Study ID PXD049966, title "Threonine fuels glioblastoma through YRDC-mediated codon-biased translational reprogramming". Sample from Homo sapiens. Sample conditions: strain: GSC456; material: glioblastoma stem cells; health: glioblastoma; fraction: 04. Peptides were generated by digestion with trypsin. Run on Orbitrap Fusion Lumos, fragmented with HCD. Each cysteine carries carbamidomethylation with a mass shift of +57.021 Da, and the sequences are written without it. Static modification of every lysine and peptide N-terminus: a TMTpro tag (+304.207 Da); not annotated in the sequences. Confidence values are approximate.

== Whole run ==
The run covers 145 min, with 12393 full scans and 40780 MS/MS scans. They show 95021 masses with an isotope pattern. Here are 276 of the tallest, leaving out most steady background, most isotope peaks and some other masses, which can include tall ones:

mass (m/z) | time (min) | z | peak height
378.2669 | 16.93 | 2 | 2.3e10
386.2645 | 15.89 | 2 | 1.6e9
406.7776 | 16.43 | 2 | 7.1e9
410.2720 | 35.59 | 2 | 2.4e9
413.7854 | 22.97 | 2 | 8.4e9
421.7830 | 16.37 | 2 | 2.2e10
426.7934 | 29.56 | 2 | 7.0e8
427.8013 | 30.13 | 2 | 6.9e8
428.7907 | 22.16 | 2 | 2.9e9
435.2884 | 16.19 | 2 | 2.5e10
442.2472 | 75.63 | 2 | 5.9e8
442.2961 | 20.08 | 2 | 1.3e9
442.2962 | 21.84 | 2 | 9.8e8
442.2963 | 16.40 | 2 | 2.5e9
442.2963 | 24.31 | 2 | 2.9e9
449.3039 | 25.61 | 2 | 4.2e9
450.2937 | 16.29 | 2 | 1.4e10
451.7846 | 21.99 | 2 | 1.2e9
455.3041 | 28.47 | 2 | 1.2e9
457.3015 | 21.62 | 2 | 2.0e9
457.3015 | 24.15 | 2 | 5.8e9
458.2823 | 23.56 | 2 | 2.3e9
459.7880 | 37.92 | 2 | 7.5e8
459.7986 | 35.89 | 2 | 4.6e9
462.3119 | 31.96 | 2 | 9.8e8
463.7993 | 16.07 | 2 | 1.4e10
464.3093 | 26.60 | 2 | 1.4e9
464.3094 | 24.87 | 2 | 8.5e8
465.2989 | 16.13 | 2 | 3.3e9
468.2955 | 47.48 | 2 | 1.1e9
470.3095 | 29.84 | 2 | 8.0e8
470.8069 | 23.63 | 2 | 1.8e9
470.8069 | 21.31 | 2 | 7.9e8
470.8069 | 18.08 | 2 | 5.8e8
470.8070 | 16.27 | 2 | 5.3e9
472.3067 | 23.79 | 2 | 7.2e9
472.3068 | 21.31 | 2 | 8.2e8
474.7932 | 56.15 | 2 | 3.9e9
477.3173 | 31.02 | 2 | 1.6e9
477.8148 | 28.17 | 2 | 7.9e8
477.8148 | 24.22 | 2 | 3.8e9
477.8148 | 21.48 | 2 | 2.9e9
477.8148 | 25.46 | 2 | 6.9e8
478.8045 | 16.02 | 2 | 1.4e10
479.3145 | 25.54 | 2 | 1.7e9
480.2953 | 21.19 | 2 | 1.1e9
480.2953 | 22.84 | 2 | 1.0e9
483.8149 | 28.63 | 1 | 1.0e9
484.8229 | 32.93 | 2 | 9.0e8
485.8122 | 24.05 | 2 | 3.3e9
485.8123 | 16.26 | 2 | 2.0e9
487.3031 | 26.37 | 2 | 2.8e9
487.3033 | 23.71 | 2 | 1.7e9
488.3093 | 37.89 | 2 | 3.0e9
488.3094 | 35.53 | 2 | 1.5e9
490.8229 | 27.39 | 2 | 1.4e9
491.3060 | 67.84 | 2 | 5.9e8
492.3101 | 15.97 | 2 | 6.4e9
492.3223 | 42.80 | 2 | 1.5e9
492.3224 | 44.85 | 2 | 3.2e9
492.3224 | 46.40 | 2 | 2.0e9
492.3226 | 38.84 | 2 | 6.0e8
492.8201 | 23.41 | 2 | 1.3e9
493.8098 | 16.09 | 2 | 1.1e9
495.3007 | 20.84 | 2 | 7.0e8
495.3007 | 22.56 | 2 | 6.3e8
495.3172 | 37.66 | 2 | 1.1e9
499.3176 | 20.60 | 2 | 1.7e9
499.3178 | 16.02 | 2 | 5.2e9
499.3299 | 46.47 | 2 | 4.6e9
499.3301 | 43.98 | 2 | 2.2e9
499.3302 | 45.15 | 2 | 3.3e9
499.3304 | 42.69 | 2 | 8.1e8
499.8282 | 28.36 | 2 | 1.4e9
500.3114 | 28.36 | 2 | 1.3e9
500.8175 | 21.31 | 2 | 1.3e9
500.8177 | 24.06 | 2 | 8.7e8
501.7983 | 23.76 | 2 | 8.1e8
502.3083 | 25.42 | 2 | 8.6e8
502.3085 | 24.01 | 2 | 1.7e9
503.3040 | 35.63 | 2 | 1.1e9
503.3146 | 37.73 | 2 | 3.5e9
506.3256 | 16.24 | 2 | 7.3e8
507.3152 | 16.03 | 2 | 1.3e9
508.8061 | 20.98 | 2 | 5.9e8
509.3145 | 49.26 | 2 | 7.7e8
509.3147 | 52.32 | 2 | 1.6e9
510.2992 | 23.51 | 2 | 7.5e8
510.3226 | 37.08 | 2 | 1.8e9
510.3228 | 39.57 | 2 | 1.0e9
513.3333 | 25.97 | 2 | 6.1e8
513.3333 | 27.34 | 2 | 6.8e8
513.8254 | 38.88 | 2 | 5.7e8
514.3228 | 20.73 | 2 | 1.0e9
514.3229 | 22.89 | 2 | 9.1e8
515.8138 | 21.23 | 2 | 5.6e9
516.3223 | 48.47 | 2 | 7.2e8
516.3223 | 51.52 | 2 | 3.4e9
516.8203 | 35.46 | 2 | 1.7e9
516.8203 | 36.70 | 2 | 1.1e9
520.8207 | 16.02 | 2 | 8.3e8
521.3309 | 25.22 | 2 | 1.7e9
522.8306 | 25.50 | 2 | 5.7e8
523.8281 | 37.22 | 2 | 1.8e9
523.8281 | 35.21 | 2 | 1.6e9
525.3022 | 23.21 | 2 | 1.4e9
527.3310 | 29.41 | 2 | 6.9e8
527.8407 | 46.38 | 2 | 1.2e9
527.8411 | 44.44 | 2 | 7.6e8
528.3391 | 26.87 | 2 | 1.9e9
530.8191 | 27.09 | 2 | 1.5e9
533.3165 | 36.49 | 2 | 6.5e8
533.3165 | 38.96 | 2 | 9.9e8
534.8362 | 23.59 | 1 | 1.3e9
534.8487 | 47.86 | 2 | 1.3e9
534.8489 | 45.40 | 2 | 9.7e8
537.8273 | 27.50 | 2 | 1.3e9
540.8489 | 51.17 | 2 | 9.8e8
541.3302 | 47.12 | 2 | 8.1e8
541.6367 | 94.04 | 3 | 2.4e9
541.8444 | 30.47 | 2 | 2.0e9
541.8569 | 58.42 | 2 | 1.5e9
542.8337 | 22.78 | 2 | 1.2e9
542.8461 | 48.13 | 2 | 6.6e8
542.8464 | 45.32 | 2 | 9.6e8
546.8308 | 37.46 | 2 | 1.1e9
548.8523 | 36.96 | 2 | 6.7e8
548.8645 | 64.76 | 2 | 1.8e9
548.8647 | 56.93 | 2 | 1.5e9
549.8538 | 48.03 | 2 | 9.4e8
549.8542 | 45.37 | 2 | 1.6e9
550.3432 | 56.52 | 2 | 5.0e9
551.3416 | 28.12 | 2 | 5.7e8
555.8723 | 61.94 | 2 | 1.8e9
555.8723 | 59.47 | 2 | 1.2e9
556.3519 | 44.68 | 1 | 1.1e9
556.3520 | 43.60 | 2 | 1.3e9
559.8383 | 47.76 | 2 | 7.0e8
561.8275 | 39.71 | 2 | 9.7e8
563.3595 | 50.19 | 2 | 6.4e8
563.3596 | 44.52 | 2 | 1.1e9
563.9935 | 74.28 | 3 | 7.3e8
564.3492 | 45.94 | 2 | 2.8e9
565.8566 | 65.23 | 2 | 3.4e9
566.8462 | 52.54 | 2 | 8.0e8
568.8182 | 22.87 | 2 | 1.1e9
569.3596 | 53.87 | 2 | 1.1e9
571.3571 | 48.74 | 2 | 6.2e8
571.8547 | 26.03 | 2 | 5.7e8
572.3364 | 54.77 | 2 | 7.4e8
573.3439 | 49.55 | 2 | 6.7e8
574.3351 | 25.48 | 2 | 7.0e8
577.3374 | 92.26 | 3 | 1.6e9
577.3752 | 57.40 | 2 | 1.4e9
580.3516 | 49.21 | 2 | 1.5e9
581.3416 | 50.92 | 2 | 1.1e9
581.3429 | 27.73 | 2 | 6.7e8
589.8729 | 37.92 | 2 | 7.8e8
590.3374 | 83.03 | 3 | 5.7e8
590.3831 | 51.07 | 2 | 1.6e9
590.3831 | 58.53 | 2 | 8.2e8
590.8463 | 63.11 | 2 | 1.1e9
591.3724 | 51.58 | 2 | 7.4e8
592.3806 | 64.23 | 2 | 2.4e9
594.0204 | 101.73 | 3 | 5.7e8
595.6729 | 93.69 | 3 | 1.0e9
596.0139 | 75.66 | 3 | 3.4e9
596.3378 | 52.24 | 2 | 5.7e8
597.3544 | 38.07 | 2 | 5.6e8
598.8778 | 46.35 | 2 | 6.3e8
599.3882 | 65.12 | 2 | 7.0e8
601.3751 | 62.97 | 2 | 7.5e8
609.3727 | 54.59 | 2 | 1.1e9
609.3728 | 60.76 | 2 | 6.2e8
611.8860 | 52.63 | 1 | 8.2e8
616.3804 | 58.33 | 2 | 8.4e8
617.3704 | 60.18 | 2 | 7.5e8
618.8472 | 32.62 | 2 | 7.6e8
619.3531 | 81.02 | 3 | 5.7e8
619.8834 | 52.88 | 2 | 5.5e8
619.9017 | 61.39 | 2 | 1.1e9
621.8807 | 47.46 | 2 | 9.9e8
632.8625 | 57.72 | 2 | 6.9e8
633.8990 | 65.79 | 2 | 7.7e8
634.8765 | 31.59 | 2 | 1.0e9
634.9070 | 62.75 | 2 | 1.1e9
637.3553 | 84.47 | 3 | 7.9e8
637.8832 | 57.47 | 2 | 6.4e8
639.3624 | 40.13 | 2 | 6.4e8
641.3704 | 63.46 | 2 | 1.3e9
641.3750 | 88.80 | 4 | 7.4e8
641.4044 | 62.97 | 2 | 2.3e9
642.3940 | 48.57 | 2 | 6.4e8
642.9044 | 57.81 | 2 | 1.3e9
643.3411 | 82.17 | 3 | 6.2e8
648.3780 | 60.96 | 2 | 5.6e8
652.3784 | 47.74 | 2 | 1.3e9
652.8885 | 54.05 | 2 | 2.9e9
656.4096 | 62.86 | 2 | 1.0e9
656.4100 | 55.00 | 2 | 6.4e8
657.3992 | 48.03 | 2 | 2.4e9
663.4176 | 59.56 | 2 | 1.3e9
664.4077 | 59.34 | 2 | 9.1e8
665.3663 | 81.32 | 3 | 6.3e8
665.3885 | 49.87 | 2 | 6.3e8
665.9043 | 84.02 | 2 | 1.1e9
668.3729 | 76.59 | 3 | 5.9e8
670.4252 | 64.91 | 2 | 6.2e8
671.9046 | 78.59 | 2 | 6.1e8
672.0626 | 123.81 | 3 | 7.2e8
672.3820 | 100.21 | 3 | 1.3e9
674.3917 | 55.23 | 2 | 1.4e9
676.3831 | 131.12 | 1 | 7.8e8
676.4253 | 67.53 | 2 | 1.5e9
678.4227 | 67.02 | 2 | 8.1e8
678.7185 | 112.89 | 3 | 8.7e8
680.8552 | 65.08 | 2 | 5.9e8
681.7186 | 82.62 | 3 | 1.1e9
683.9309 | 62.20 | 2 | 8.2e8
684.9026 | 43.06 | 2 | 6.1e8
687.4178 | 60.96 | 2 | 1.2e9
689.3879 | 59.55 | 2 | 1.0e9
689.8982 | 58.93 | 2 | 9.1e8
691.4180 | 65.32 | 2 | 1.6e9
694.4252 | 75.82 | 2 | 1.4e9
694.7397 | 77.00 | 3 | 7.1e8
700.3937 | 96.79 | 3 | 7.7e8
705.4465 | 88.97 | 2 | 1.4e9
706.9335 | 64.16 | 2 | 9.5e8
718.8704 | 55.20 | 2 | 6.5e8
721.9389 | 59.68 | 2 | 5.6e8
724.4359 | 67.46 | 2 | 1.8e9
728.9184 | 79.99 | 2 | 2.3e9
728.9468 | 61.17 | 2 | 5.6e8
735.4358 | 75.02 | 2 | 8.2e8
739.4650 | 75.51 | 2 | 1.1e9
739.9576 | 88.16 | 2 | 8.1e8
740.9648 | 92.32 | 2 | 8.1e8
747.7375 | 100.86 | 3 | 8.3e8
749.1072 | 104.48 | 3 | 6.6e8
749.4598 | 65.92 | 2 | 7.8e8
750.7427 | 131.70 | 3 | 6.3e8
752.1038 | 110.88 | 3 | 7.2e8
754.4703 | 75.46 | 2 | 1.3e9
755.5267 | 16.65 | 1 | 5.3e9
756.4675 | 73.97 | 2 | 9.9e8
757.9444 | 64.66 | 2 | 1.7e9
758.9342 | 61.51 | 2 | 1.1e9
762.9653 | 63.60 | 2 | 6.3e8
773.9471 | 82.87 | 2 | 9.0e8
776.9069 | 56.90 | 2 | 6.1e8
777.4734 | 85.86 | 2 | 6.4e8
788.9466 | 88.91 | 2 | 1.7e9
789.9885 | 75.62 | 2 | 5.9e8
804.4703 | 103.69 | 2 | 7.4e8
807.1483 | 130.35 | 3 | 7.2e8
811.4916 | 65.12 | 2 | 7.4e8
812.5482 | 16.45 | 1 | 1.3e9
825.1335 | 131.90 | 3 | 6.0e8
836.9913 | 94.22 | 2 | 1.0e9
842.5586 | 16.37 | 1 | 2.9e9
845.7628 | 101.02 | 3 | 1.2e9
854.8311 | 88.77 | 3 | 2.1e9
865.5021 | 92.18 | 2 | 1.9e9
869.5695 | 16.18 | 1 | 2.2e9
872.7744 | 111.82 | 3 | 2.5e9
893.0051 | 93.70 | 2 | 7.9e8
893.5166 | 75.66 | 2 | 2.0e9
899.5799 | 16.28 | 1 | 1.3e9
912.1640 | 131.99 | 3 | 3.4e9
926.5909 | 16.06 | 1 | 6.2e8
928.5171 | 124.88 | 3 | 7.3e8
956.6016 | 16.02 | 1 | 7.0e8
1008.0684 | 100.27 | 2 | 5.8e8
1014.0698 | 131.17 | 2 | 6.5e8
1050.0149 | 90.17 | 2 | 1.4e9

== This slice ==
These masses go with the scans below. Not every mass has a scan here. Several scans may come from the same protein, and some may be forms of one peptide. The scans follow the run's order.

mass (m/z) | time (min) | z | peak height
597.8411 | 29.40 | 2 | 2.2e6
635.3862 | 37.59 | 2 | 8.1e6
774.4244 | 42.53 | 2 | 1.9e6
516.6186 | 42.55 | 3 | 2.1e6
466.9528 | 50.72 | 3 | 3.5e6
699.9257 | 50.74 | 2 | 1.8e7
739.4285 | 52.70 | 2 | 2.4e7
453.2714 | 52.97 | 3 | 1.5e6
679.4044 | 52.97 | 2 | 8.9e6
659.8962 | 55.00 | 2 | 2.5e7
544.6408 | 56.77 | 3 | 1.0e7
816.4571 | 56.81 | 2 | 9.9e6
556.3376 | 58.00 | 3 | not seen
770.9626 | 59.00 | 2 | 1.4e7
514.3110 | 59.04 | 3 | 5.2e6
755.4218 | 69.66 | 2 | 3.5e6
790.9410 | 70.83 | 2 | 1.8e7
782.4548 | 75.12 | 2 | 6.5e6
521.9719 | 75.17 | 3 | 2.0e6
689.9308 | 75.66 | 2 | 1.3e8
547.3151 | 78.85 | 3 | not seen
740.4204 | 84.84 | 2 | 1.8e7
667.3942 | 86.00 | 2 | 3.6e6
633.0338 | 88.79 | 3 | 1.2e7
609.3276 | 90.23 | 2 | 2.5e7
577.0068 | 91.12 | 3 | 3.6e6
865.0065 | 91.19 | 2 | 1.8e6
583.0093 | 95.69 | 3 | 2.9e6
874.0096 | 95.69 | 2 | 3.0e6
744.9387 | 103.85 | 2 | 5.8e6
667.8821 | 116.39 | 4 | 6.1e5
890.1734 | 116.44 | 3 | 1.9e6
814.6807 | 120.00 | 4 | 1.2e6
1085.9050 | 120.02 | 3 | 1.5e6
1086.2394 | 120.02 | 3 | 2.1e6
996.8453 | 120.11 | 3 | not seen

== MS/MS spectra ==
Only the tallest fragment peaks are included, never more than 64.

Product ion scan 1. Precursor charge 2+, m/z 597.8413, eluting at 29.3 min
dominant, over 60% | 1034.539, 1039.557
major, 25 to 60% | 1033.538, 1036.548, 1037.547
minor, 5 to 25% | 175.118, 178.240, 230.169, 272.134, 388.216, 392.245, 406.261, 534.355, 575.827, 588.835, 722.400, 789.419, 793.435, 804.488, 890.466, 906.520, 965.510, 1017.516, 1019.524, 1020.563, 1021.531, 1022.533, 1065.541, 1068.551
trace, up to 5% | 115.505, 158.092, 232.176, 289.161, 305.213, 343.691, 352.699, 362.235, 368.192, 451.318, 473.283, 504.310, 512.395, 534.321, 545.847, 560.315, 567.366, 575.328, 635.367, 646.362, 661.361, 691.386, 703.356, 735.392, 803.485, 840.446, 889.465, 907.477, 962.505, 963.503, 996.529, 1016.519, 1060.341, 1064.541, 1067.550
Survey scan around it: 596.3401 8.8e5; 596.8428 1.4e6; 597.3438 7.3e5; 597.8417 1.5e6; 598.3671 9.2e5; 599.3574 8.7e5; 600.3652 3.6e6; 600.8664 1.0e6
Putative peptide: TQTSALNR - almost certain
Source protein: Rootletin (CROCC, Q5TZA2)
Ion assignments: y1-NH3 = 158.09 | y1 = 175.12 | y2-NH3 = 272.13 | y2 = 289.16 | whole tag = 305.21 | b1 = 406.26 | y4 = 473.28 | b2 = 534.32 | y5 = 560.32 | p-H2O²⁺ = 588.84 | b3 = 635.37 | y6 = 661.36 | b4 = 722.40 | y7 = 789.42 | b5 = 793.44 | b6 = 906.52 | b7 = 1020.56

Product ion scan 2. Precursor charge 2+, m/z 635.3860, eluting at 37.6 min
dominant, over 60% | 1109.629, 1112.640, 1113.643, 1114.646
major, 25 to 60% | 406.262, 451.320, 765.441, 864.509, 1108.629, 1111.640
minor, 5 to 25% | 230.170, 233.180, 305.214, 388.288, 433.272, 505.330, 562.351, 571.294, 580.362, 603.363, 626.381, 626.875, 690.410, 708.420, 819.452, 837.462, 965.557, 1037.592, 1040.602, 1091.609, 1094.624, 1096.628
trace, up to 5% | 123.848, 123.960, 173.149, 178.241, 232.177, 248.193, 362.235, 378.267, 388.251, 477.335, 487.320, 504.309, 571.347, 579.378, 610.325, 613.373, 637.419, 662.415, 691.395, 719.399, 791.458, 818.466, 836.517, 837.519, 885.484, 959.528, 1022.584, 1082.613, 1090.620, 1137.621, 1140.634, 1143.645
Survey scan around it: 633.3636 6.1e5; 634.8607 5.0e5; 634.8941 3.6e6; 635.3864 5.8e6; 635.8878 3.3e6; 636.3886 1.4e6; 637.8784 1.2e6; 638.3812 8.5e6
Putative peptide: SLGEGAK - highly likely
Source protein: Rootletin (CROCC, Q5TZA2)
Ion assignments: whole tag = 305.21 | y1 = 451.32 | a2 = 477.34 | b2-H2O = 487.32 | b2 = 505.33 | b3 = 562.35 | y3 = 579.38 | p-H2O²⁺ = 626.38 | p-NH3²⁺ = 626.88 | y4-H2O = 690.41 | b4 = 691.40 | y4 = 708.42 | y5 = 765.44 | a6 = 791.46 | b6 = 819.45
Probable co-eluting peptide: QAGASVK [z=2] - b2 = 504.31 | y3 = 637.42 | b5 = 719.40 | b6 = 818.47 | y6 = 836.52

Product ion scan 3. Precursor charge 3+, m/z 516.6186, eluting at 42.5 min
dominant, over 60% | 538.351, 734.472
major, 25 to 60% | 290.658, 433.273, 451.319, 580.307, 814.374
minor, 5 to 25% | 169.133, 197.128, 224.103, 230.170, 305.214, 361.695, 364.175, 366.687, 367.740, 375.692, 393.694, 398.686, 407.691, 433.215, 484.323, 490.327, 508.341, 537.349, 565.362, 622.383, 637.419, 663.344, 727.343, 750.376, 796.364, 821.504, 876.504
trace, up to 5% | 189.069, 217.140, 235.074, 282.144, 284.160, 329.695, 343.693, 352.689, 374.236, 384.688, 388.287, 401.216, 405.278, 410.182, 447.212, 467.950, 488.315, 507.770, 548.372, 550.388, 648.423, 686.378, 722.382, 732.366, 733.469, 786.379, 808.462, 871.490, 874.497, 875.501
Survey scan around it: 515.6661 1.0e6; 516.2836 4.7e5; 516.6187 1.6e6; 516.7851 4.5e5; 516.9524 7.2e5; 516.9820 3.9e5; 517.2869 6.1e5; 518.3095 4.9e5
Putative peptide: QM[Oxidation]M[Oxidation]SPVSK - almost certain
Source protein: Angiomotin-like protein 1 (AMOTL1, Q8IY63)
Ion assignments: internal PV-CO = 169.13 | internal PV = 197.13 | internal M[Oxidation]S = 235.07 | internal SPV = 284.16 | whole tag = 305.21 | y4²⁺ = 367.74 | a1 = 405.28 | b1 = 433.27 | y1 = 451.32 | y2 = 538.35 | b2 = 580.31 | y3 = 637.42 | b3-CH4SO = 663.34 | b3 = 727.34 | y4 = 734.47 | b4-CH4SO = 750.38 | a4 = 786.38 | b4-H2O = 796.36 | b4 = 814.37 | y5 = 821.50

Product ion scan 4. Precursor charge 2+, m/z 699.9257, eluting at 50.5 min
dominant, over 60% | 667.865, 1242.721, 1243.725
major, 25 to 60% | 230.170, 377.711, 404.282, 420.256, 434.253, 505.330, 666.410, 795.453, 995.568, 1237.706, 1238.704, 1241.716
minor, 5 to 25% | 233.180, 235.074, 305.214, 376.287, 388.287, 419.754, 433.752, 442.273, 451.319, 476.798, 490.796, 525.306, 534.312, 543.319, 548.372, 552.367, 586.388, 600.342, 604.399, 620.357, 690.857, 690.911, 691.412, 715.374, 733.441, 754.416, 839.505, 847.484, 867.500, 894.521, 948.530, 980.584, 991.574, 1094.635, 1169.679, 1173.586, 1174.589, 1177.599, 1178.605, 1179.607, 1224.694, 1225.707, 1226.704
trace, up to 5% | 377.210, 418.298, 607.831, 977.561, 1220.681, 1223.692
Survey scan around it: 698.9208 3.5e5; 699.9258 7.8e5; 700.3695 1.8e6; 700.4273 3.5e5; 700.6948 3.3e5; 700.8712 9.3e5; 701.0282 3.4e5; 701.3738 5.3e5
Putative peptide: VTVENTK - almost certain
Source protein: Zinc finger CCCH domain-containing protein 13 (ZC3H13, Q5T200)
Ion assignments: whole tag = 305.21 | a1 = 376.29 | b1 = 404.28 | y1 = 451.32 | b2 = 505.33 | y2 = 552.37 | b3-H2O = 586.39 | b3 = 604.40 | y3 = 666.41 | p-NH3²⁺ = 691.41 | b4 = 733.44 | y4 = 795.45 | b5 = 847.48 | y5 = 894.52 | b6 = 948.53 | y6-H2O = 977.56 | y6 = 995.57

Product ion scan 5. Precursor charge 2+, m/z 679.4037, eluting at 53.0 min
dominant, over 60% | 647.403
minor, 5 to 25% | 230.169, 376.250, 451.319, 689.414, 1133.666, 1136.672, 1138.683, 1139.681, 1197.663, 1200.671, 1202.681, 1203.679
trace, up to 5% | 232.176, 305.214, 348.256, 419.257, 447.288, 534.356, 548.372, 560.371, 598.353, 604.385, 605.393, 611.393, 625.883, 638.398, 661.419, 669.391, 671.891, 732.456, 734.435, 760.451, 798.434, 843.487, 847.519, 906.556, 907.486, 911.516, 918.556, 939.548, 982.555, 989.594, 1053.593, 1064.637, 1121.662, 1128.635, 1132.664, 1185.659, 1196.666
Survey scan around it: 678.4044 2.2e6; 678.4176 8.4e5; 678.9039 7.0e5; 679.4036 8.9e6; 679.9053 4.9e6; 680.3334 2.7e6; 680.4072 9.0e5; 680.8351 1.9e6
Putative peptide: AALEAM[Oxidation]K - almost certain
Source protein: Stress-induced-phosphoprotein 1 (STIP1, P31948)
Ion assignments: whole tag = 305.21 | a1 = 348.26 | b1 = 376.25 | b2 = 447.29 | y1 = 451.32 | y2-CH4SO = 534.36 | b3 = 560.37 | y2 = 598.35 | y3-CH4SO = 605.39 | p-CH4SO²⁺ = 647.40 | a4 = 661.42 | y3 = 669.39 | b4 = 689.41 | a5 = 732.46 | y4-CH4SO = 734.44 | b5 = 760.45 | y4 = 798.43 | b6-CH4SO = 843.49 | y5-CH4SO = 847.52 | b6 = 907.49 | y5 = 911.52 | y6-CH4SO = 918.56 | y6 = 982.56

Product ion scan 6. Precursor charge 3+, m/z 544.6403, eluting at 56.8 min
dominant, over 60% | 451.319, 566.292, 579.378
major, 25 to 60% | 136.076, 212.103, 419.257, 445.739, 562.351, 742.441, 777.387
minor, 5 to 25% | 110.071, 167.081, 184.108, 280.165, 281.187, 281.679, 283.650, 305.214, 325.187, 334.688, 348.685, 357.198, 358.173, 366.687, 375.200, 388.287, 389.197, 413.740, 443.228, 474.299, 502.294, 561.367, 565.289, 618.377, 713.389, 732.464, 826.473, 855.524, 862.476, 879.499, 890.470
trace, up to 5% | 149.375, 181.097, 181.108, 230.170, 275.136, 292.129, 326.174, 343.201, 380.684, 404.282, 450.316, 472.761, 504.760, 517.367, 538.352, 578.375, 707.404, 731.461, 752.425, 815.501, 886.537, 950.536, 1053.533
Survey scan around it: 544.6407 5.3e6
Putative peptide: NM[Oxidation]PNLYQK - almost certain
Source protein: Stress-induced-phosphoprotein 1 (STIP1, P31948)
Ion assignments: Imm-Y = 136.08 | internal PN-CO = 184.11 | internal PN = 212.10 | y2-NH3²⁺ = 281.68 | internal YQ = 292.13 | whole tag = 305.21 | internal PNL = 325.19 | b1 = 419.26 | y1 = 451.32 | b2-CH4SO = 502.29 | y2-H2O = 561.37 | y2-NH3 = 562.35 | b2 = 566.29 | y2 = 579.38 | b4-CH4SO = 713.39 | y3 = 742.44 | b4 = 777.39 | b5-CH4SO = 826.47 | y4 = 855.52 | a5 = 862.48 | b5 = 890.47 | b6 = 1053.53

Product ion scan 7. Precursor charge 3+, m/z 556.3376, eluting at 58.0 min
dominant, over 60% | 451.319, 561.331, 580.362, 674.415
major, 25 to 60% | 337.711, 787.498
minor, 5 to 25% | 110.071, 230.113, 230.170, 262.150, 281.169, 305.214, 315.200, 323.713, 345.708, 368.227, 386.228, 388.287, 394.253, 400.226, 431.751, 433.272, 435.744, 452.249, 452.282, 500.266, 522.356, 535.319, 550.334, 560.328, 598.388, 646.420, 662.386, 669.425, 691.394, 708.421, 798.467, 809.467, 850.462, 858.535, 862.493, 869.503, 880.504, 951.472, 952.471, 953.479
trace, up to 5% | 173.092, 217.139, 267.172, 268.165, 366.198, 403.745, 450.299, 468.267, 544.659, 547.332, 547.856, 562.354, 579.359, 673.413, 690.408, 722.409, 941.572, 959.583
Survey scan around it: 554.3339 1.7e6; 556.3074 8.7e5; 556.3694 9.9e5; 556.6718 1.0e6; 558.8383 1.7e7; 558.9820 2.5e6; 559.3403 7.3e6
Putative peptide: QQIIATQEK - almost certain
Source protein: Rootletin (CROCC, Q5TZA2)
Ion assignments: internal AT = 173.09 | internal TQ = 230.11 | whole tag = 305.21 | y3-H2O²⁺ = 345.71 | y5-H2O²⁺ = 431.75 | b1 = 433.27 | y1 = 451.32 | p-H2O³⁺ = 550.33 | b2 = 561.33 | y2-H2O = 562.35 | y2 = 580.36 | a3 = 646.42 | b3 = 674.42 | y3-H2O = 690.41 | y3-NH3 = 691.39 | y3 = 708.42 | b4 = 787.50 | y4 = 809.47 | b5 = 858.54 | y5-H2O = 862.49 | y5 = 880.50 | b6-H2O = 941.57 | b6 = 959.58

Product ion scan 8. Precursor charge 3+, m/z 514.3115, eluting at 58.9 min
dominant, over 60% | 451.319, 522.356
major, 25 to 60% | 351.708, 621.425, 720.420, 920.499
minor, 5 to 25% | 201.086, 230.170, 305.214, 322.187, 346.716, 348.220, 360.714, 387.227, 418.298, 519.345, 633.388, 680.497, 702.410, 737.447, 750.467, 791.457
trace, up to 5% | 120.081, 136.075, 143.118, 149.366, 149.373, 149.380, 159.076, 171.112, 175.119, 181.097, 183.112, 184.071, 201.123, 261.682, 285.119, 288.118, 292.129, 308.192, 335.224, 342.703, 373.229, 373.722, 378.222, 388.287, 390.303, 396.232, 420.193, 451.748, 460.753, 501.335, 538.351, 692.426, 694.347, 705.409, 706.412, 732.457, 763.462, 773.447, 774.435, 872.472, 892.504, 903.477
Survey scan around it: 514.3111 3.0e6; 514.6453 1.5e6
Putative peptide: LTNSAEVAK - almost certain
Source protein: Heat shock 70 kDa protein 14 (HSPA14, Q0VDF9)
Ion assignments: internal VA-CO = 143.12 | internal SA = 159.08 | internal VA = 171.11 | internal AE = 201.09 | y2²⁺ = 261.68 | internal SAE = 288.12 | whole tag = 305.21 | a1 = 390.30 | b1 = 418.30 | y1 = 451.32 | b2-H2O = 501.34 | b2 = 519.35 | y2 = 522.36 | y3 = 621.43 | b3 = 633.39 | a4 = 692.43 | b4-H2O = 702.41 | b4 = 720.42 | y4-H2O = 732.46 | y4 = 750.47 | a5 = 763.46 | b5-H2O = 773.45 | b5-NH3 = 774.44 | b5 = 791.46 | a6 = 892.50 | b6-NH3 = 903.48 | b6 = 920.50

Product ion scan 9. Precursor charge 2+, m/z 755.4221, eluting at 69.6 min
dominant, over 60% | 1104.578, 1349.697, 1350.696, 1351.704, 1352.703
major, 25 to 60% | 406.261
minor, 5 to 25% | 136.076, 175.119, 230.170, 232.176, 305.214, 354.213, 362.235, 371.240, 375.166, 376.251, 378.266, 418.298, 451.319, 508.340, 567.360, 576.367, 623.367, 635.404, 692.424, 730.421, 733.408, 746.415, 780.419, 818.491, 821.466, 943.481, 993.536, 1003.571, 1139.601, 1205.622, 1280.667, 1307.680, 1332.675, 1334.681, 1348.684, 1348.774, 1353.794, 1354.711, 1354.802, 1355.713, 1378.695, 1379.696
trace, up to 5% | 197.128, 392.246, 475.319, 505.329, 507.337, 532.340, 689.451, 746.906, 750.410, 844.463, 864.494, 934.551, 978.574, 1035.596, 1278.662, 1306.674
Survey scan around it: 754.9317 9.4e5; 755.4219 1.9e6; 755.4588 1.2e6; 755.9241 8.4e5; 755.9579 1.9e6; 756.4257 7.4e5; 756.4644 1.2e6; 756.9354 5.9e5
Putative peptide: TPYNYPVPVR - almost certain
Source protein: NADH dehydrogenase [ubiquinone] 1 alpha subcomplex subunit 3 (NDUFA3, O95167)
Ion assignments: Imm-Y = 136.08 | y1 = 175.12 | whole tag = 305.21 | y3-NH3 = 354.21 | y3 = 371.24 | internal PYN = 375.17 | a1 = 378.27 | b1 = 406.26 | a2 = 475.32 | y5 = 567.36 | y6 = 730.42 | p-H2O²⁺ = 746.42 | p-NH3²⁺ = 746.91 | b4 = 780.42 | y7 = 844.46 | b5 = 943.48 | y9 = 1104.58 | b7 = 1139.60

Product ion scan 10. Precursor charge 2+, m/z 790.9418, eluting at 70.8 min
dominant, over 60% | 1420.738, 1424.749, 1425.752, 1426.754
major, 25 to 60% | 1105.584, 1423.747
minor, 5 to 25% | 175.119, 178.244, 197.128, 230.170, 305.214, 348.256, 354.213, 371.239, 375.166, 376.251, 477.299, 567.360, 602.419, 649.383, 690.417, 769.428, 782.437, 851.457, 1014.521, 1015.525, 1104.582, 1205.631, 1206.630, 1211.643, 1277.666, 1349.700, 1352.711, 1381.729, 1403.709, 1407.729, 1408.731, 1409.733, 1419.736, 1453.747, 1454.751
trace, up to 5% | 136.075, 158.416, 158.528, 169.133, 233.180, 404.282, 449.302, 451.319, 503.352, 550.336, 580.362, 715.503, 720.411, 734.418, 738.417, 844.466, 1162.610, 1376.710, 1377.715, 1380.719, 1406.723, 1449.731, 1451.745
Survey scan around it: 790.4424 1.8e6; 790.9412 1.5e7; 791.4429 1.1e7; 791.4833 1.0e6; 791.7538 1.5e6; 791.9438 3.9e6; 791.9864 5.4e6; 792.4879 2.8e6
Compared with scan 9, the neutral mass is about 71.04 Da heavier. The peaks in common include scan 9's y1, y3, y5, y7 and y9. Moved by the same mass: scan 9's b1 to 477.30 (b2 here), b4 to 851.46 (b5 here), b5 to 1014.52 (b6 here).
Putative peptide: ATPYNYPVPVR - almost certain
Source protein: NADH dehydrogenase [ubiquinone] 1 alpha subcomplex subunit 3 (NDUFA3, O95167)
Ion assignments: Imm-Y = 136.08 | y1 = 175.12 | whole tag = 305.21 | a1 = 348.26 | y3-NH3 = 354.21 | y3 = 371.24 | internal PYN = 375.17 | b1 = 376.25 | a2 = 449.30 | b2 = 477.30 | y5-NH3 = 550.34 | y5 = 567.36 | y7 = 844.47 | b5 = 851.46 | b6 = 1014.52 | b6+i = 1015.53 | y9 = 1104.58 | y10 = 1205.63

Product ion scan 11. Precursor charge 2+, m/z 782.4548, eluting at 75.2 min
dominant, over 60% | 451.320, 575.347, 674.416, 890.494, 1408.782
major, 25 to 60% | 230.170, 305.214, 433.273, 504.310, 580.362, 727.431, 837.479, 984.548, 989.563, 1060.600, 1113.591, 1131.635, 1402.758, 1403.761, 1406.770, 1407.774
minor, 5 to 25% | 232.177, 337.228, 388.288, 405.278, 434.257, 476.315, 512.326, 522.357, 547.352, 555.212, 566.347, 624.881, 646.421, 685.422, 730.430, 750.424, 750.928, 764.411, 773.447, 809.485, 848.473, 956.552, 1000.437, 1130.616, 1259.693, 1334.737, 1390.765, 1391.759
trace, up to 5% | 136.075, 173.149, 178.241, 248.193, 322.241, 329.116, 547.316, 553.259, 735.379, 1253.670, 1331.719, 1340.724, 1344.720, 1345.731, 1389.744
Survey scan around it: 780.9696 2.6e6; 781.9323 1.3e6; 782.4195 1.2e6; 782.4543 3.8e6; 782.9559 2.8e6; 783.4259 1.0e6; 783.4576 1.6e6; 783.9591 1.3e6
Putative peptide: QAAVYFEK - almost certain
Source protein: Stress-induced-phosphoprotein 1 (STIP1, P31948)
Ion assignments: Imm-Y = 136.08 | whole tag = 305.21 | a1 = 405.28 | b1 = 433.27 | y1 = 451.32 | a2 = 476.32 | b2 = 504.31 | a3 = 547.35 | b3 = 575.35 | y2 = 580.36 | a4 = 646.42 | b4 = 674.42 | y3 = 727.43 | p-H2O²⁺ = 773.45 | a5 = 809.49 | b5 = 837.48 | y4 = 890.49 | a6 = 956.55 | b6 = 984.55 | y5 = 989.56 | y6 = 1060.60 | b7 = 1113.59 | y7 = 1131.64

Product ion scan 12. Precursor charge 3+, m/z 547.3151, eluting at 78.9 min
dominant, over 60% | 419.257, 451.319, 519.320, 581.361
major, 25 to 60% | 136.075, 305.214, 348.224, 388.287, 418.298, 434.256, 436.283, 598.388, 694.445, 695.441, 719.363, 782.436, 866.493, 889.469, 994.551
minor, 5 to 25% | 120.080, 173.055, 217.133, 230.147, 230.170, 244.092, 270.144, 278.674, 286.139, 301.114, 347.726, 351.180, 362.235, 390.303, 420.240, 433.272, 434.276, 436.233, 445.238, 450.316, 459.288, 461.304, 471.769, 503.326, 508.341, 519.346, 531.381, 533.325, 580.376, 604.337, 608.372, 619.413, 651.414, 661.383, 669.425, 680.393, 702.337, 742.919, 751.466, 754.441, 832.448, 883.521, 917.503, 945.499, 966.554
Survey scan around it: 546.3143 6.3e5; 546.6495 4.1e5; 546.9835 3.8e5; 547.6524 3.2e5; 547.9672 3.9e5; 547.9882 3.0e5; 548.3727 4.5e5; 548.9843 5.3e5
Putative peptide: GPPPEYPFK - almost certain
Source protein: Angiomotin-like protein 1 (AMOTL1, Q8IY63) (or a close relative)
Ion assignments: Imm-F = 120.08 | Imm-Y = 136.08 | whole tag = 305.21 | y3²⁺ = 348.22 | b1 = 362.24 | y1 = 451.32 | b2 = 459.29 | y2-H2O = 580.38 | y2-NH3 = 581.36 | y2 = 598.39 | y3 = 695.44 | a5 = 754.44 | b5 = 782.44 | a6 = 917.50 | b6 = 945.50

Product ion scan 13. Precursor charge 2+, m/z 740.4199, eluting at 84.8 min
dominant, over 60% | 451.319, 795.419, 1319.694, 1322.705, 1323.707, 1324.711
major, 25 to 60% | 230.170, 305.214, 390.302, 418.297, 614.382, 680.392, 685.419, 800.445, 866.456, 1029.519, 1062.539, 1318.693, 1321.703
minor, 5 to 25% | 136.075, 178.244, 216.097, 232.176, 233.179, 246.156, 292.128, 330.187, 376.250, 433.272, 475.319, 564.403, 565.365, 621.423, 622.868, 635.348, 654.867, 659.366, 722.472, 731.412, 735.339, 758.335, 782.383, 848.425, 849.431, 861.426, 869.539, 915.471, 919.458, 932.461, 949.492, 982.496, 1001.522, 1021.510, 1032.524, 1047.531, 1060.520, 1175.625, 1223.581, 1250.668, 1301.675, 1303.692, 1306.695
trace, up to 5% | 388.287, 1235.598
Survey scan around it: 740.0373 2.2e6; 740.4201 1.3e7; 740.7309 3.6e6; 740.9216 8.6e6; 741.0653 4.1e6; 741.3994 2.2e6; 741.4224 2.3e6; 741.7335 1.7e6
Putative peptide: IFDDAYK - almost certain
Source protein: Vesicle-fusing ATPase (NSF, P46459)
Ion assignments: Imm-Y = 136.08 | whole tag = 305.21 | a1 = 390.30 | b1 = 418.30 | y1 = 451.32 | b2 = 565.37 | y2 = 614.38 | b3 = 680.39 | y3 = 685.42 | p-H2O²⁺ = 731.41 | b4 = 795.42 | y4 = 800.45 | b5 = 866.46 | y5 = 915.47 | a6 = 1001.52 | b6 = 1029.52 | y6 = 1062.54
Probable co-eluting peptide: AGPESDAQYQFTGIK [z=3] - b2 = 433.27 | y2 = 564.40 | y3 = 621.42 | b4 = 659.37 | y4 = 722.47 | b6 = 861.43 | y5 = 869.54 | b7 = 932.46 | b8 = 1060.52 | b9 = 1223.58

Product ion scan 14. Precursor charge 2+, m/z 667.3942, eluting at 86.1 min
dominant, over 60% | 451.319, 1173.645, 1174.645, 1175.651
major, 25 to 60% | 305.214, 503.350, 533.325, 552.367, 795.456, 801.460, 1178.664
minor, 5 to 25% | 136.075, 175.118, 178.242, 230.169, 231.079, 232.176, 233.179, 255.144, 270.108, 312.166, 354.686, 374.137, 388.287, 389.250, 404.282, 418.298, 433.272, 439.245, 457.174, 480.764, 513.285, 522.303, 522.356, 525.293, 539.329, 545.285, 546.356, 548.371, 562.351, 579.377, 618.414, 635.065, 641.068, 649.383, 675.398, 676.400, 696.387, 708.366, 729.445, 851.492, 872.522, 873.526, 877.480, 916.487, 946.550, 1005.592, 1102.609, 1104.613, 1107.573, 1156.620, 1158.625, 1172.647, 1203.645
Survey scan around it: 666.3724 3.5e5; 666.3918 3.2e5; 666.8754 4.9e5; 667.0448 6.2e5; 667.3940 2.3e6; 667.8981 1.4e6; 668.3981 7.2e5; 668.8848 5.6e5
Putative peptide: LDYVPIGPR - almost certain
Source protein: Vesicle-fusing ATPase (NSF, P46459)
Ion assignments: Imm-Y = 136.08 | y1 = 175.12 | y2-NH3 = 255.14 | whole tag = 305.21 | y3-NH3 = 312.17 | b1 = 418.30 | y5-NH3 = 522.30 | b2 = 533.33 | y5 = 539.33 | b3 = 696.39 | b4 = 795.46 | y7 = 801.46 | y8 = 916.49 | b6 = 1005.59

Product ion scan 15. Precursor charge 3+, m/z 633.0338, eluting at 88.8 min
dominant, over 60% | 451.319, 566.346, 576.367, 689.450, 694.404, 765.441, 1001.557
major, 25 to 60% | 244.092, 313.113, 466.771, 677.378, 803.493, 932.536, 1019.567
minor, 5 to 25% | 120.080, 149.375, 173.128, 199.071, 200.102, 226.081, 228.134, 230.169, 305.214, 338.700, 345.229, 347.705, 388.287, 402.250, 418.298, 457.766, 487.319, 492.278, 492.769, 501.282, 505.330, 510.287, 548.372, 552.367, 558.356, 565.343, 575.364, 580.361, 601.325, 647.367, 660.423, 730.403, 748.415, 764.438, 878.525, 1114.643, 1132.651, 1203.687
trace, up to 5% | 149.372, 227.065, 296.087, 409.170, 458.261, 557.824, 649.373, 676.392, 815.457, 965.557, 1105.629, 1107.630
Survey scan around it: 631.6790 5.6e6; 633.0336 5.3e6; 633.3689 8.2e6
Putative peptide: LSALNESLAQDK - almost certain
Source protein: Rootletin (CROCC, Q5TZA2) (or a close relative)
Ion assignments: internal AQ = 200.10 | internal NE-H2O = 226.08 | internal LN = 228.13 | internal NE = 244.09 | whole tag = 305.21 | y3-H2O²⁺ = 338.70 | y3²⁺ = 347.71 | b1 = 418.30 | y1 = 451.32 | b2-H2O = 487.32 | b2 = 505.33 | a3 = 548.37 | b3-H2O = 558.36 | y2 = 566.35 | b3 = 576.37 | y3-H2O = 676.39 | y3-NH3 = 677.38 | b4 = 689.45 | y3 = 694.40 | y4-NH3 = 748.42 | y4 = 765.44 | b5 = 803.49 | y5 = 878.53 | b6 = 932.54 | y6 = 965.56 | b7-H2O = 1001.56 | b7 = 1019.57 | b8-H2O = 1114.64 | b8 = 1132.65 | b9 = 1203.69

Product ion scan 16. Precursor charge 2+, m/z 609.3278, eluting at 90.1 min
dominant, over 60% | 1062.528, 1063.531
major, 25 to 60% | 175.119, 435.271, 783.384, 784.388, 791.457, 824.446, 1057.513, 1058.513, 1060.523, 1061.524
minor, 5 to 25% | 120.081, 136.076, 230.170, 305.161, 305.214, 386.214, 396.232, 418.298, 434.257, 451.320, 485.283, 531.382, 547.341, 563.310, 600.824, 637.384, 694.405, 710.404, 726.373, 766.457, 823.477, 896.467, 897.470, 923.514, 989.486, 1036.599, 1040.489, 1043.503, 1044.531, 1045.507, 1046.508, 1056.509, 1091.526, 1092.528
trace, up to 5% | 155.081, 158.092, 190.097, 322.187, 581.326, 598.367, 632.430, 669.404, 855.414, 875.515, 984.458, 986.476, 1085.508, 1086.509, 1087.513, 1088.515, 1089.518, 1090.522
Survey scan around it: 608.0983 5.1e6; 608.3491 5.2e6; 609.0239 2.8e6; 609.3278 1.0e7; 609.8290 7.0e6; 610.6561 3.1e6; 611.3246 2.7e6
Putative peptide: EFSDIFR - highly likely
Source protein: Vesicle-fusing ATPase (NSF, P46459)
Ion assignments: Imm-F = 120.08 | y1-NH3 = 158.09 | y1 = 175.12 | y2-NH3 = 305.16 | whole tag = 305.21 | y2 = 322.19 | b1 = 434.26 | y3 = 435.27 | b2-H2O = 563.31 | b2 = 581.33 | b4 = 783.38 | b5 = 896.47

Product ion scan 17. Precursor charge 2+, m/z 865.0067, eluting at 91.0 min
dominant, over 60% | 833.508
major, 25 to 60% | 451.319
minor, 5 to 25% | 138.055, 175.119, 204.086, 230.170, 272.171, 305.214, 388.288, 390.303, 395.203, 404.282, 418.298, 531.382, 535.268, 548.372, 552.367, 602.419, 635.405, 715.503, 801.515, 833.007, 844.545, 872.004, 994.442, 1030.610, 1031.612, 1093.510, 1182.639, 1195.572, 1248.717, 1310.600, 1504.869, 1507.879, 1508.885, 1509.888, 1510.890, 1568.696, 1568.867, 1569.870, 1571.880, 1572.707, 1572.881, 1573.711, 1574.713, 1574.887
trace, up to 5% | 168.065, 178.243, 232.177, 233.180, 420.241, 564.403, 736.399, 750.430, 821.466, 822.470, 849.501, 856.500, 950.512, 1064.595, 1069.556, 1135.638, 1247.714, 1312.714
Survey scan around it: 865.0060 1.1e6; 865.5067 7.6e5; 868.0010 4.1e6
Putative peptide: ILALEADM[Oxidation]TK - almost certain
Source protein: Angiomotin-like protein 1 (AMOTL1, Q8IY63) (or a close relative)
Ion assignments: whole tag = 305.21 | a1 = 390.30 | b1 = 418.30 | y1 = 451.32 | b2 = 531.38 | y2 = 552.37 | b3 = 602.42 | y3-CH4SO = 635.41 | b4 = 715.50 | y4-CH4SO = 750.43 | y5-CH4SO = 821.47 | p-CH4SO²⁺ = 833.01 | b5 = 844.55 | p-NH3²⁺ = 856.50 | y6-CH4SO = 950.51 | b7 = 1030.61 | b7+i = 1031.61 | y9-CH4SO = 1247.71

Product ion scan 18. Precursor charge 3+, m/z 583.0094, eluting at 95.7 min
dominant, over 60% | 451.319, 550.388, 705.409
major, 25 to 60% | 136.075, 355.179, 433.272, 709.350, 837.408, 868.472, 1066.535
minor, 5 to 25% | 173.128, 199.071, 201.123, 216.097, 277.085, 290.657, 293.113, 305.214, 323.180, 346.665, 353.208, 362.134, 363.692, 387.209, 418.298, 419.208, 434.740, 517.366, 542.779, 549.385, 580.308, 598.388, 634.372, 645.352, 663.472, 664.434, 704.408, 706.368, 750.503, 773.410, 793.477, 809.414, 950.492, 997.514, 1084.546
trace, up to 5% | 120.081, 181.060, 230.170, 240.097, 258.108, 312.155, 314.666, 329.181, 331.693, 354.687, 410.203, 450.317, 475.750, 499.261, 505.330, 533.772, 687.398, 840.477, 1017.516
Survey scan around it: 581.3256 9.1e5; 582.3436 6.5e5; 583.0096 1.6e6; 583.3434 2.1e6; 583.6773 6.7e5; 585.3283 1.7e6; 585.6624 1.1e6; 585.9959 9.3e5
Putative peptide: ISEAYESLVK - almost certain
Source protein: Angiomotin-like protein 1 (AMOTL1, Q8IY63)
Ion assignments: Imm-Y = 136.08 | internal SL-CO = 173.13 | internal SL = 201.12 | internal YE = 293.11 | whole tag = 305.21 | b1 = 418.30 | y1 = 451.32 | b2 = 505.33 | y2 = 550.39 | b3 = 634.37 | y3 = 663.47 | b4-H2O = 687.40 | b4 = 705.41 | y4 = 750.50 | a5 = 840.48 | b5 = 868.47 | b6 = 997.51 | b7-H2O = 1066.54 | b7 = 1084.55

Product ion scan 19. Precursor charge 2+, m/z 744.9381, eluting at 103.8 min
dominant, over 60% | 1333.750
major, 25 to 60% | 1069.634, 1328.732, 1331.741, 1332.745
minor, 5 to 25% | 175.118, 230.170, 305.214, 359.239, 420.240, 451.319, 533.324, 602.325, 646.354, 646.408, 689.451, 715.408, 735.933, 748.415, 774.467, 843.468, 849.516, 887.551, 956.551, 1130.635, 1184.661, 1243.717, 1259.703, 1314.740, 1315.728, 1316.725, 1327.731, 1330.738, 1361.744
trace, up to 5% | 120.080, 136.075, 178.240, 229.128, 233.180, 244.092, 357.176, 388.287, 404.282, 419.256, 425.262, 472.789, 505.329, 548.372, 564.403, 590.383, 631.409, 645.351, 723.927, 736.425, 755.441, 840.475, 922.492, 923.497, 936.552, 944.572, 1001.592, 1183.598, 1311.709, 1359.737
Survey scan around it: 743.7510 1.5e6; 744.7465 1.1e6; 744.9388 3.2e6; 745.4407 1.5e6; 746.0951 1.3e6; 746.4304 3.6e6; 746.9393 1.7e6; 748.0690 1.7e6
Putative peptide: DLLQLGGELAR - almost certain
Source protein: Rootletin (CROCC, Q5TZA2)
Ion assignments: y1 = 175.12 | y2-NH3 = 229.13 | internal GGE = 244.09 | whole tag = 305.21 | internal LGGE = 357.18 | y3 = 359.24 | b1 = 420.24 | a2 = 505.33 | b2 = 533.32 | y6 = 602.33 | b3 = 646.41 | y7 = 715.41 | p-H2O²⁺ = 735.93 | p-NH3²⁺ = 736.43 | b4 = 774.47 | y8 = 843.47 | b5 = 887.55 | b6 = 944.57 | y9 = 956.55 | b7 = 1001.59 | y10 = 1069.63 | b8 = 1130.64 | b9 = 1243.72

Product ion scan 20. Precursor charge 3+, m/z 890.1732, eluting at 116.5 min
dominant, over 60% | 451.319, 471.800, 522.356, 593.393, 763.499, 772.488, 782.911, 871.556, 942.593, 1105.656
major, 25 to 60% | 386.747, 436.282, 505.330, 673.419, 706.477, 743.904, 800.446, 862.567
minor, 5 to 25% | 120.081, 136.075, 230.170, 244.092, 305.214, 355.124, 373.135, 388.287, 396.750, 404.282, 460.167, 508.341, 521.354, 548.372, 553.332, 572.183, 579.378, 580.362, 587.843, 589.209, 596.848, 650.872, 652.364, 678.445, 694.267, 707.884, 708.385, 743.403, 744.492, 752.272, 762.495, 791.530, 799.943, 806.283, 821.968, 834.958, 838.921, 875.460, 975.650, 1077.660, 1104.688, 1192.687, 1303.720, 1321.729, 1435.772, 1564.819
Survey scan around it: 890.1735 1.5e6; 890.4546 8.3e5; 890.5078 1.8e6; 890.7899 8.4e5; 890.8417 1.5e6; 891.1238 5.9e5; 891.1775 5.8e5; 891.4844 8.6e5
Putative peptide: VTPAVVAYSENEEIVGLAAK - almost certain
Source protein: Heat shock 70 kDa protein 14 (HSPA14, Q0VDF9)
Ion assignments: Imm-Y = 136.08 | internal EN = 244.09 | whole tag = 305.21 | internal ENE-H2O = 355.12 | internal ENE = 373.14 | b1 = 404.28 | y1 = 451.32 | internal SENE = 460.17 | b2 = 505.33 | y2 = 522.36 | y3 = 593.39 | b4 = 673.42 | y4 = 706.48 | a5 = 744.49 | y5 = 763.50 | b5 = 772.49 | y6 = 862.57 | b6 = 871.56 | b7 = 942.59 | y7 = 975.65 | a8 = 1077.66 | y8 = 1104.69 | b8 = 1105.66 | b9 = 1192.69 | b10-H2O = 1303.72 | b10 = 1321.73 | b11 = 1435.77 | b12 = 1564.82

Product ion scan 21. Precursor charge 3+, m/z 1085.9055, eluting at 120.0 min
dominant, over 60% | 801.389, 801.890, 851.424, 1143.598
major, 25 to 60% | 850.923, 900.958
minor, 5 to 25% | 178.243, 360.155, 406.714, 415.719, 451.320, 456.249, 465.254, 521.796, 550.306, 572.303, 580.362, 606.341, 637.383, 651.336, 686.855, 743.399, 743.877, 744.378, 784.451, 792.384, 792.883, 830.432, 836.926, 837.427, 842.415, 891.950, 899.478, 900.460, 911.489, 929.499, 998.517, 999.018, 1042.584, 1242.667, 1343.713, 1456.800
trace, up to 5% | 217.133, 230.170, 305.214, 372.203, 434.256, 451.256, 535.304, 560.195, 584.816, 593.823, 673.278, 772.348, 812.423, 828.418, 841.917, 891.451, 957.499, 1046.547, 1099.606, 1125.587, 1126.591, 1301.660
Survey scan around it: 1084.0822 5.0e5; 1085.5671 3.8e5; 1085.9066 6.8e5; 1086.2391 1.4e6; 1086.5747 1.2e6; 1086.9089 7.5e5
Putative peptide: ETAHSVLGSDANDVVITVPFDFGEK - almost certain
Source protein: Heat shock 70 kDa protein 14 (HSPA14, Q0VDF9)
Ion assignments: whole tag = 305.21 | internal PFD = 360.16 | b4²⁺ = 372.20 | b5-H2O²⁺ = 406.71 | b5²⁺ = 415.72 | b1 = 434.26 | y1 = 451.32 | b6-H2O²⁺ = 456.25 | b6²⁺ = 465.25 | b7²⁺ = 521.80 | b2 = 535.30 | b8²⁺ = 550.31 | y7²⁺ = 572.30 | y2 = 580.36 | b9-H2O²⁺ = 584.82 | b9²⁺ = 593.82 | b3 = 606.34 | y3 = 637.38 | b10²⁺ = 651.34 | b11²⁺ = 686.86 | b4 = 743.40 | b12²⁺ = 743.88 | b12²⁺+i = 744.38 | y4 = 784.45 | b13-H2O²⁺ = 792.38 | b13-NH3²⁺ = 792.88 | b13²⁺ = 801.39 | b13²⁺+i = 801.89 | b5-H2O = 812.42 | b5 = 830.43 | b14-H2O²⁺ = 841.92 | b14-NH3²⁺ = 842.42 | b14²⁺ = 850.92 | b14²⁺+i = 851.42 | b15-H2O²⁺ = 891.45 | b15-NH3²⁺ = 891.95 | y5 = 899.48 | b15²⁺ = 900.46 | b15²⁺+i = 900.96 | b6-H2O = 911.49 | b6 = 929.50 | b17-H2O²⁺ = 998.52 | b17-NH3²⁺ = 999.02 | b7 = 1042.58 | y6 = 1046.55 | b8 = 1099.61 | y7-H2O = 1125.59 | y7-H2O+i = 1126.59 | y7 = 1143.60 | y8 = 1242.67 | b10 = 1301.66 | y9 = 1343.71 | y10 = 1456.80

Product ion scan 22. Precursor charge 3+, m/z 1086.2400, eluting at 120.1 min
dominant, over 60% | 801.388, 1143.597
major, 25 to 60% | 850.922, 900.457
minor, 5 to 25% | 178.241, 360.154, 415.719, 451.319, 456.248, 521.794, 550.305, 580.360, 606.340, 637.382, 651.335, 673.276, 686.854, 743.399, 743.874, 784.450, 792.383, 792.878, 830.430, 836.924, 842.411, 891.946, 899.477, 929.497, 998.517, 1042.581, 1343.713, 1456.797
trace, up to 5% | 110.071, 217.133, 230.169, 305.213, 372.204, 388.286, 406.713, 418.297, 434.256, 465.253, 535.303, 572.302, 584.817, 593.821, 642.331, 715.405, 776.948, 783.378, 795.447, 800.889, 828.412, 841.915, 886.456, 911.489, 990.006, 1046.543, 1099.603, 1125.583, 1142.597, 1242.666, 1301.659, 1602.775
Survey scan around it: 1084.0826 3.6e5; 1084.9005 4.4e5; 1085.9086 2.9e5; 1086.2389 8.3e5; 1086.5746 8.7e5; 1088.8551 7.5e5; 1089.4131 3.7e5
Putative peptide: ETAHSVLGSDANDVVITVPFDFGEK via the M+1 peak - almost certain
Source protein: Heat shock 70 kDa protein 14 (HSPA14, Q0VDF9)
Ion assignments: Imm-H = 110.07 | whole tag = 305.21 | internal PFD = 360.15 | b4²⁺ = 372.20 | b5-H2O²⁺ = 406.71 | b5²⁺ = 415.72 | b1 = 434.26 | y1 = 451.32 | b6-H2O²⁺ = 456.25 | b6²⁺ = 465.25 | b7²⁺ = 521.79 | b2 = 535.30 | b8²⁺ = 550.31 | y7²⁺ = 572.30 | y2 = 580.36 | b9-H2O²⁺ = 584.82 | b9²⁺ = 593.82 | b3 = 606.34 | y3 = 637.38 | b10-H2O²⁺ = 642.33 | b10²⁺ = 651.34 | b11²⁺ = 686.85 | a4 = 715.41 | b4 = 743.40 | b12²⁺ = 743.87 | y4 = 784.45 | b13-H2O²⁺ = 792.38 | b13-NH3²⁺ = 792.88 | b13²⁺ = 801.39 | b5 = 830.43 | b14-H2O²⁺ = 841.92 | b14-NH3²⁺ = 842.41 | b14²⁺ = 850.92 | b15-NH3²⁺ = 891.95 | y5 = 899.48 | b15²⁺ = 900.46 | b6-H2O = 911.49 | b6 = 929.50 | b17-H2O²⁺ = 998.52 | b7 = 1042.58 | y6 = 1046.54 | b8 = 1099.60 | y7-H2O = 1125.58 | y7 = 1143.60 | y8 = 1242.67 | b10 = 1301.66 | y9 = 1343.71 | y10 = 1456.80

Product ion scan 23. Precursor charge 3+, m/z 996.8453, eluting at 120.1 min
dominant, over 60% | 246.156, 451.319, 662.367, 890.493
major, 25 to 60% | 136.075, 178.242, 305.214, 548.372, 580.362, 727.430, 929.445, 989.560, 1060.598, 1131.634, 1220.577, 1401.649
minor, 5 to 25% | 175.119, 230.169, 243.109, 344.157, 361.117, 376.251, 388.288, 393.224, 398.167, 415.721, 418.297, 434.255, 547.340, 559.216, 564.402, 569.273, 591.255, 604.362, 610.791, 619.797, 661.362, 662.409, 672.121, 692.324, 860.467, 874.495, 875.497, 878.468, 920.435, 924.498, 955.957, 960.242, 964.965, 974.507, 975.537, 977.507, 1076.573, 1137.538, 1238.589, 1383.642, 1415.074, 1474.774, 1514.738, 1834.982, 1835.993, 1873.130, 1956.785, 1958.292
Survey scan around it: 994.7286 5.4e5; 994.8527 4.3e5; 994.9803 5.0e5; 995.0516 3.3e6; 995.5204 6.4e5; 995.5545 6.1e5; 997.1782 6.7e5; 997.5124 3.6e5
Relative to scan 11, this peptide measures about 1424.62 Da heavier. Recurring here: that scan's y1, y2, y3, y4, y5, y6 and y7.
Putative peptide: ELDPTNM[Dioxidation]TYITNQAAVYFEK - highly likely
Source protein: Stress-induced-phosphoprotein 1 (STIP1, P31948)
Ion assignments: Imm-Y = 136.08 | internal NQ = 243.11 | whole tag = 305.21 | internal TNQ = 344.16 | b1 = 434.26 | y1 = 451.32 | b2 = 547.34 | y2 = 580.36 | b3 = 662.37 | y3 = 727.43 | b5 = 860.47 | y4 = 890.49 | b6 = 974.51 | y5 = 989.56 | y6 = 1060.60 | y7 = 1131.63 | b7 = 1137.54 | b8-H2O = 1220.58 | b8 = 1238.59 | b9-H2O = 1383.64 | b9 = 1401.65 | y10 = 1474.77 | b10 = 1514.74

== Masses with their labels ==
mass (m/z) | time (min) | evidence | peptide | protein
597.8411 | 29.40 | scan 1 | TQTSALNR | CROCC
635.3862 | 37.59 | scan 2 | SLGEGAK | CROCC
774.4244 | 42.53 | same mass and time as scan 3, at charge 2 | QM[Oxidation]M[Oxidation]SPVSK | AMOTL1
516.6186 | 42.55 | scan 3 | QM[Oxidation]M[Oxidation]SPVSK | AMOTL1
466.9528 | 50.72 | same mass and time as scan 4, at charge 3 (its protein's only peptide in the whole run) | VTVENTK | ZC3H13 (rests on one peptide)
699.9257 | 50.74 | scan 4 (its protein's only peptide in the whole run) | VTVENTK | ZC3H13 (rests on one peptide)
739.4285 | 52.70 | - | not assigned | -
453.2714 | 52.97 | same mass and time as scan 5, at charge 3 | AALEAM[Oxidation]K | STIP1
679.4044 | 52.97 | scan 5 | AALEAM[Oxidation]K | STIP1
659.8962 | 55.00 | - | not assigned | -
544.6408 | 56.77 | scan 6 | NM[Oxidation]PNLYQK | STIP1
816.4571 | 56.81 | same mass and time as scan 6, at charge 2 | NM[Oxidation]PNLYQK | STIP1
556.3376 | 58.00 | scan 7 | QQIIATQEK | CROCC
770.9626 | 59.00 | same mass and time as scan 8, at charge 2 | LTNSAEVAK | HSPA14
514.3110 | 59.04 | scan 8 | LTNSAEVAK | HSPA14
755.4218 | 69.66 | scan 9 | TPYNYPVPVR | NDUFA3
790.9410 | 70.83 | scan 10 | ATPYNYPVPVR | NDUFA3
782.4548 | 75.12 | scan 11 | QAAVYFEK | STIP1
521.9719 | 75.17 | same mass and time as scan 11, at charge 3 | QAAVYFEK | STIP1
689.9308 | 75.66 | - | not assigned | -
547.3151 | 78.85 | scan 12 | GPPPEYPFK | AMOTL1 (or a close relative)
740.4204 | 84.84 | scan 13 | IFDDAYK | NSF
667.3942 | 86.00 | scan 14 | LDYVPIGPR | NSF
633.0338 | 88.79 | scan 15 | LSALNESLAQDK | CROCC (or a close relative)
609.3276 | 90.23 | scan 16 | EFSDIFR | NSF
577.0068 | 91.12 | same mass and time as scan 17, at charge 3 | ILALEADM[Oxidation]TK | AMOTL1 (or a close relative)
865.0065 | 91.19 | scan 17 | ILALEADM[Oxidation]TK | AMOTL1 (or a close relative)
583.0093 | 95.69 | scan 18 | ISEAYESLVK | AMOTL1
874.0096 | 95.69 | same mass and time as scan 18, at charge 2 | ISEAYESLVK | AMOTL1
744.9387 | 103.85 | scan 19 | DLLQLGGELAR | CROCC
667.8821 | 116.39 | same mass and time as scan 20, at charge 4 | VTPAVVAYSENEEIVGLAAK | HSPA14
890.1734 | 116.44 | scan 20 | VTPAVVAYSENEEIVGLAAK | HSPA14
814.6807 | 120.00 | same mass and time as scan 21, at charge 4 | ETAHSVLGSDANDVVITVPFDFGEK | HSPA14
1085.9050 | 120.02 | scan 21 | ETAHSVLGSDANDVVITVPFDFGEK | HSPA14
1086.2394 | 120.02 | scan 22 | ETAHSVLGSDANDVVITVPFDFGEK via the M+1 peak | HSPA14
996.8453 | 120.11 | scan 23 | ELDPTNM[Dioxidation]TYITNQAAVYFEK | STIP1

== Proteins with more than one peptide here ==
- Scans 1, 2, 7, 15 and 19: 5 peptides of Rootletin (CROCC, Q5TZA2). These scans cover residues 320-330, 741-752, 953-961, 1204-1210 and 1530-1537 of its 2017 residues. 1 of the peptides could also come from a close relative.
- Scans 3, 12, 17 and 18: 4 peptides of Angiomotin-like protein 1 (AMOTL1, Q8IY63). These scans cover residues 308-316, 319-326, 479-488 and 677-686 of its 956 residues. 2 of the peptides could also come from a close relative.
- Scans 5, 6, 11 and 23: 4 peptides of Stress-induced-phosphoprotein 1 (STIP1, P31948). These scans cover residues 129-136, 253-272 and 436-442 of its 543 residues.
- Scans 8, 20, 21 and 22: 3 peptides of Heat shock 70 kDa protein 14 (HSPA14, Q0VDF9). These scans cover residues 34-53, 126-150 and 261-269 of its 509 residues.
- Scans 9 and 10: 2 peptides of NADH dehydrogenase [ubiquinone] 1 alpha subcomplex subunit 3 (NDUFA3, O95167). These scans cover residues 48-58 of its 84 residues.
- Scans 13, 14 and 16: 3 peptides of Vesicle-fusing ATPase (NSF, P46459). These scans cover residues 226-232, 588-594 and 609-617 of its 744 residues.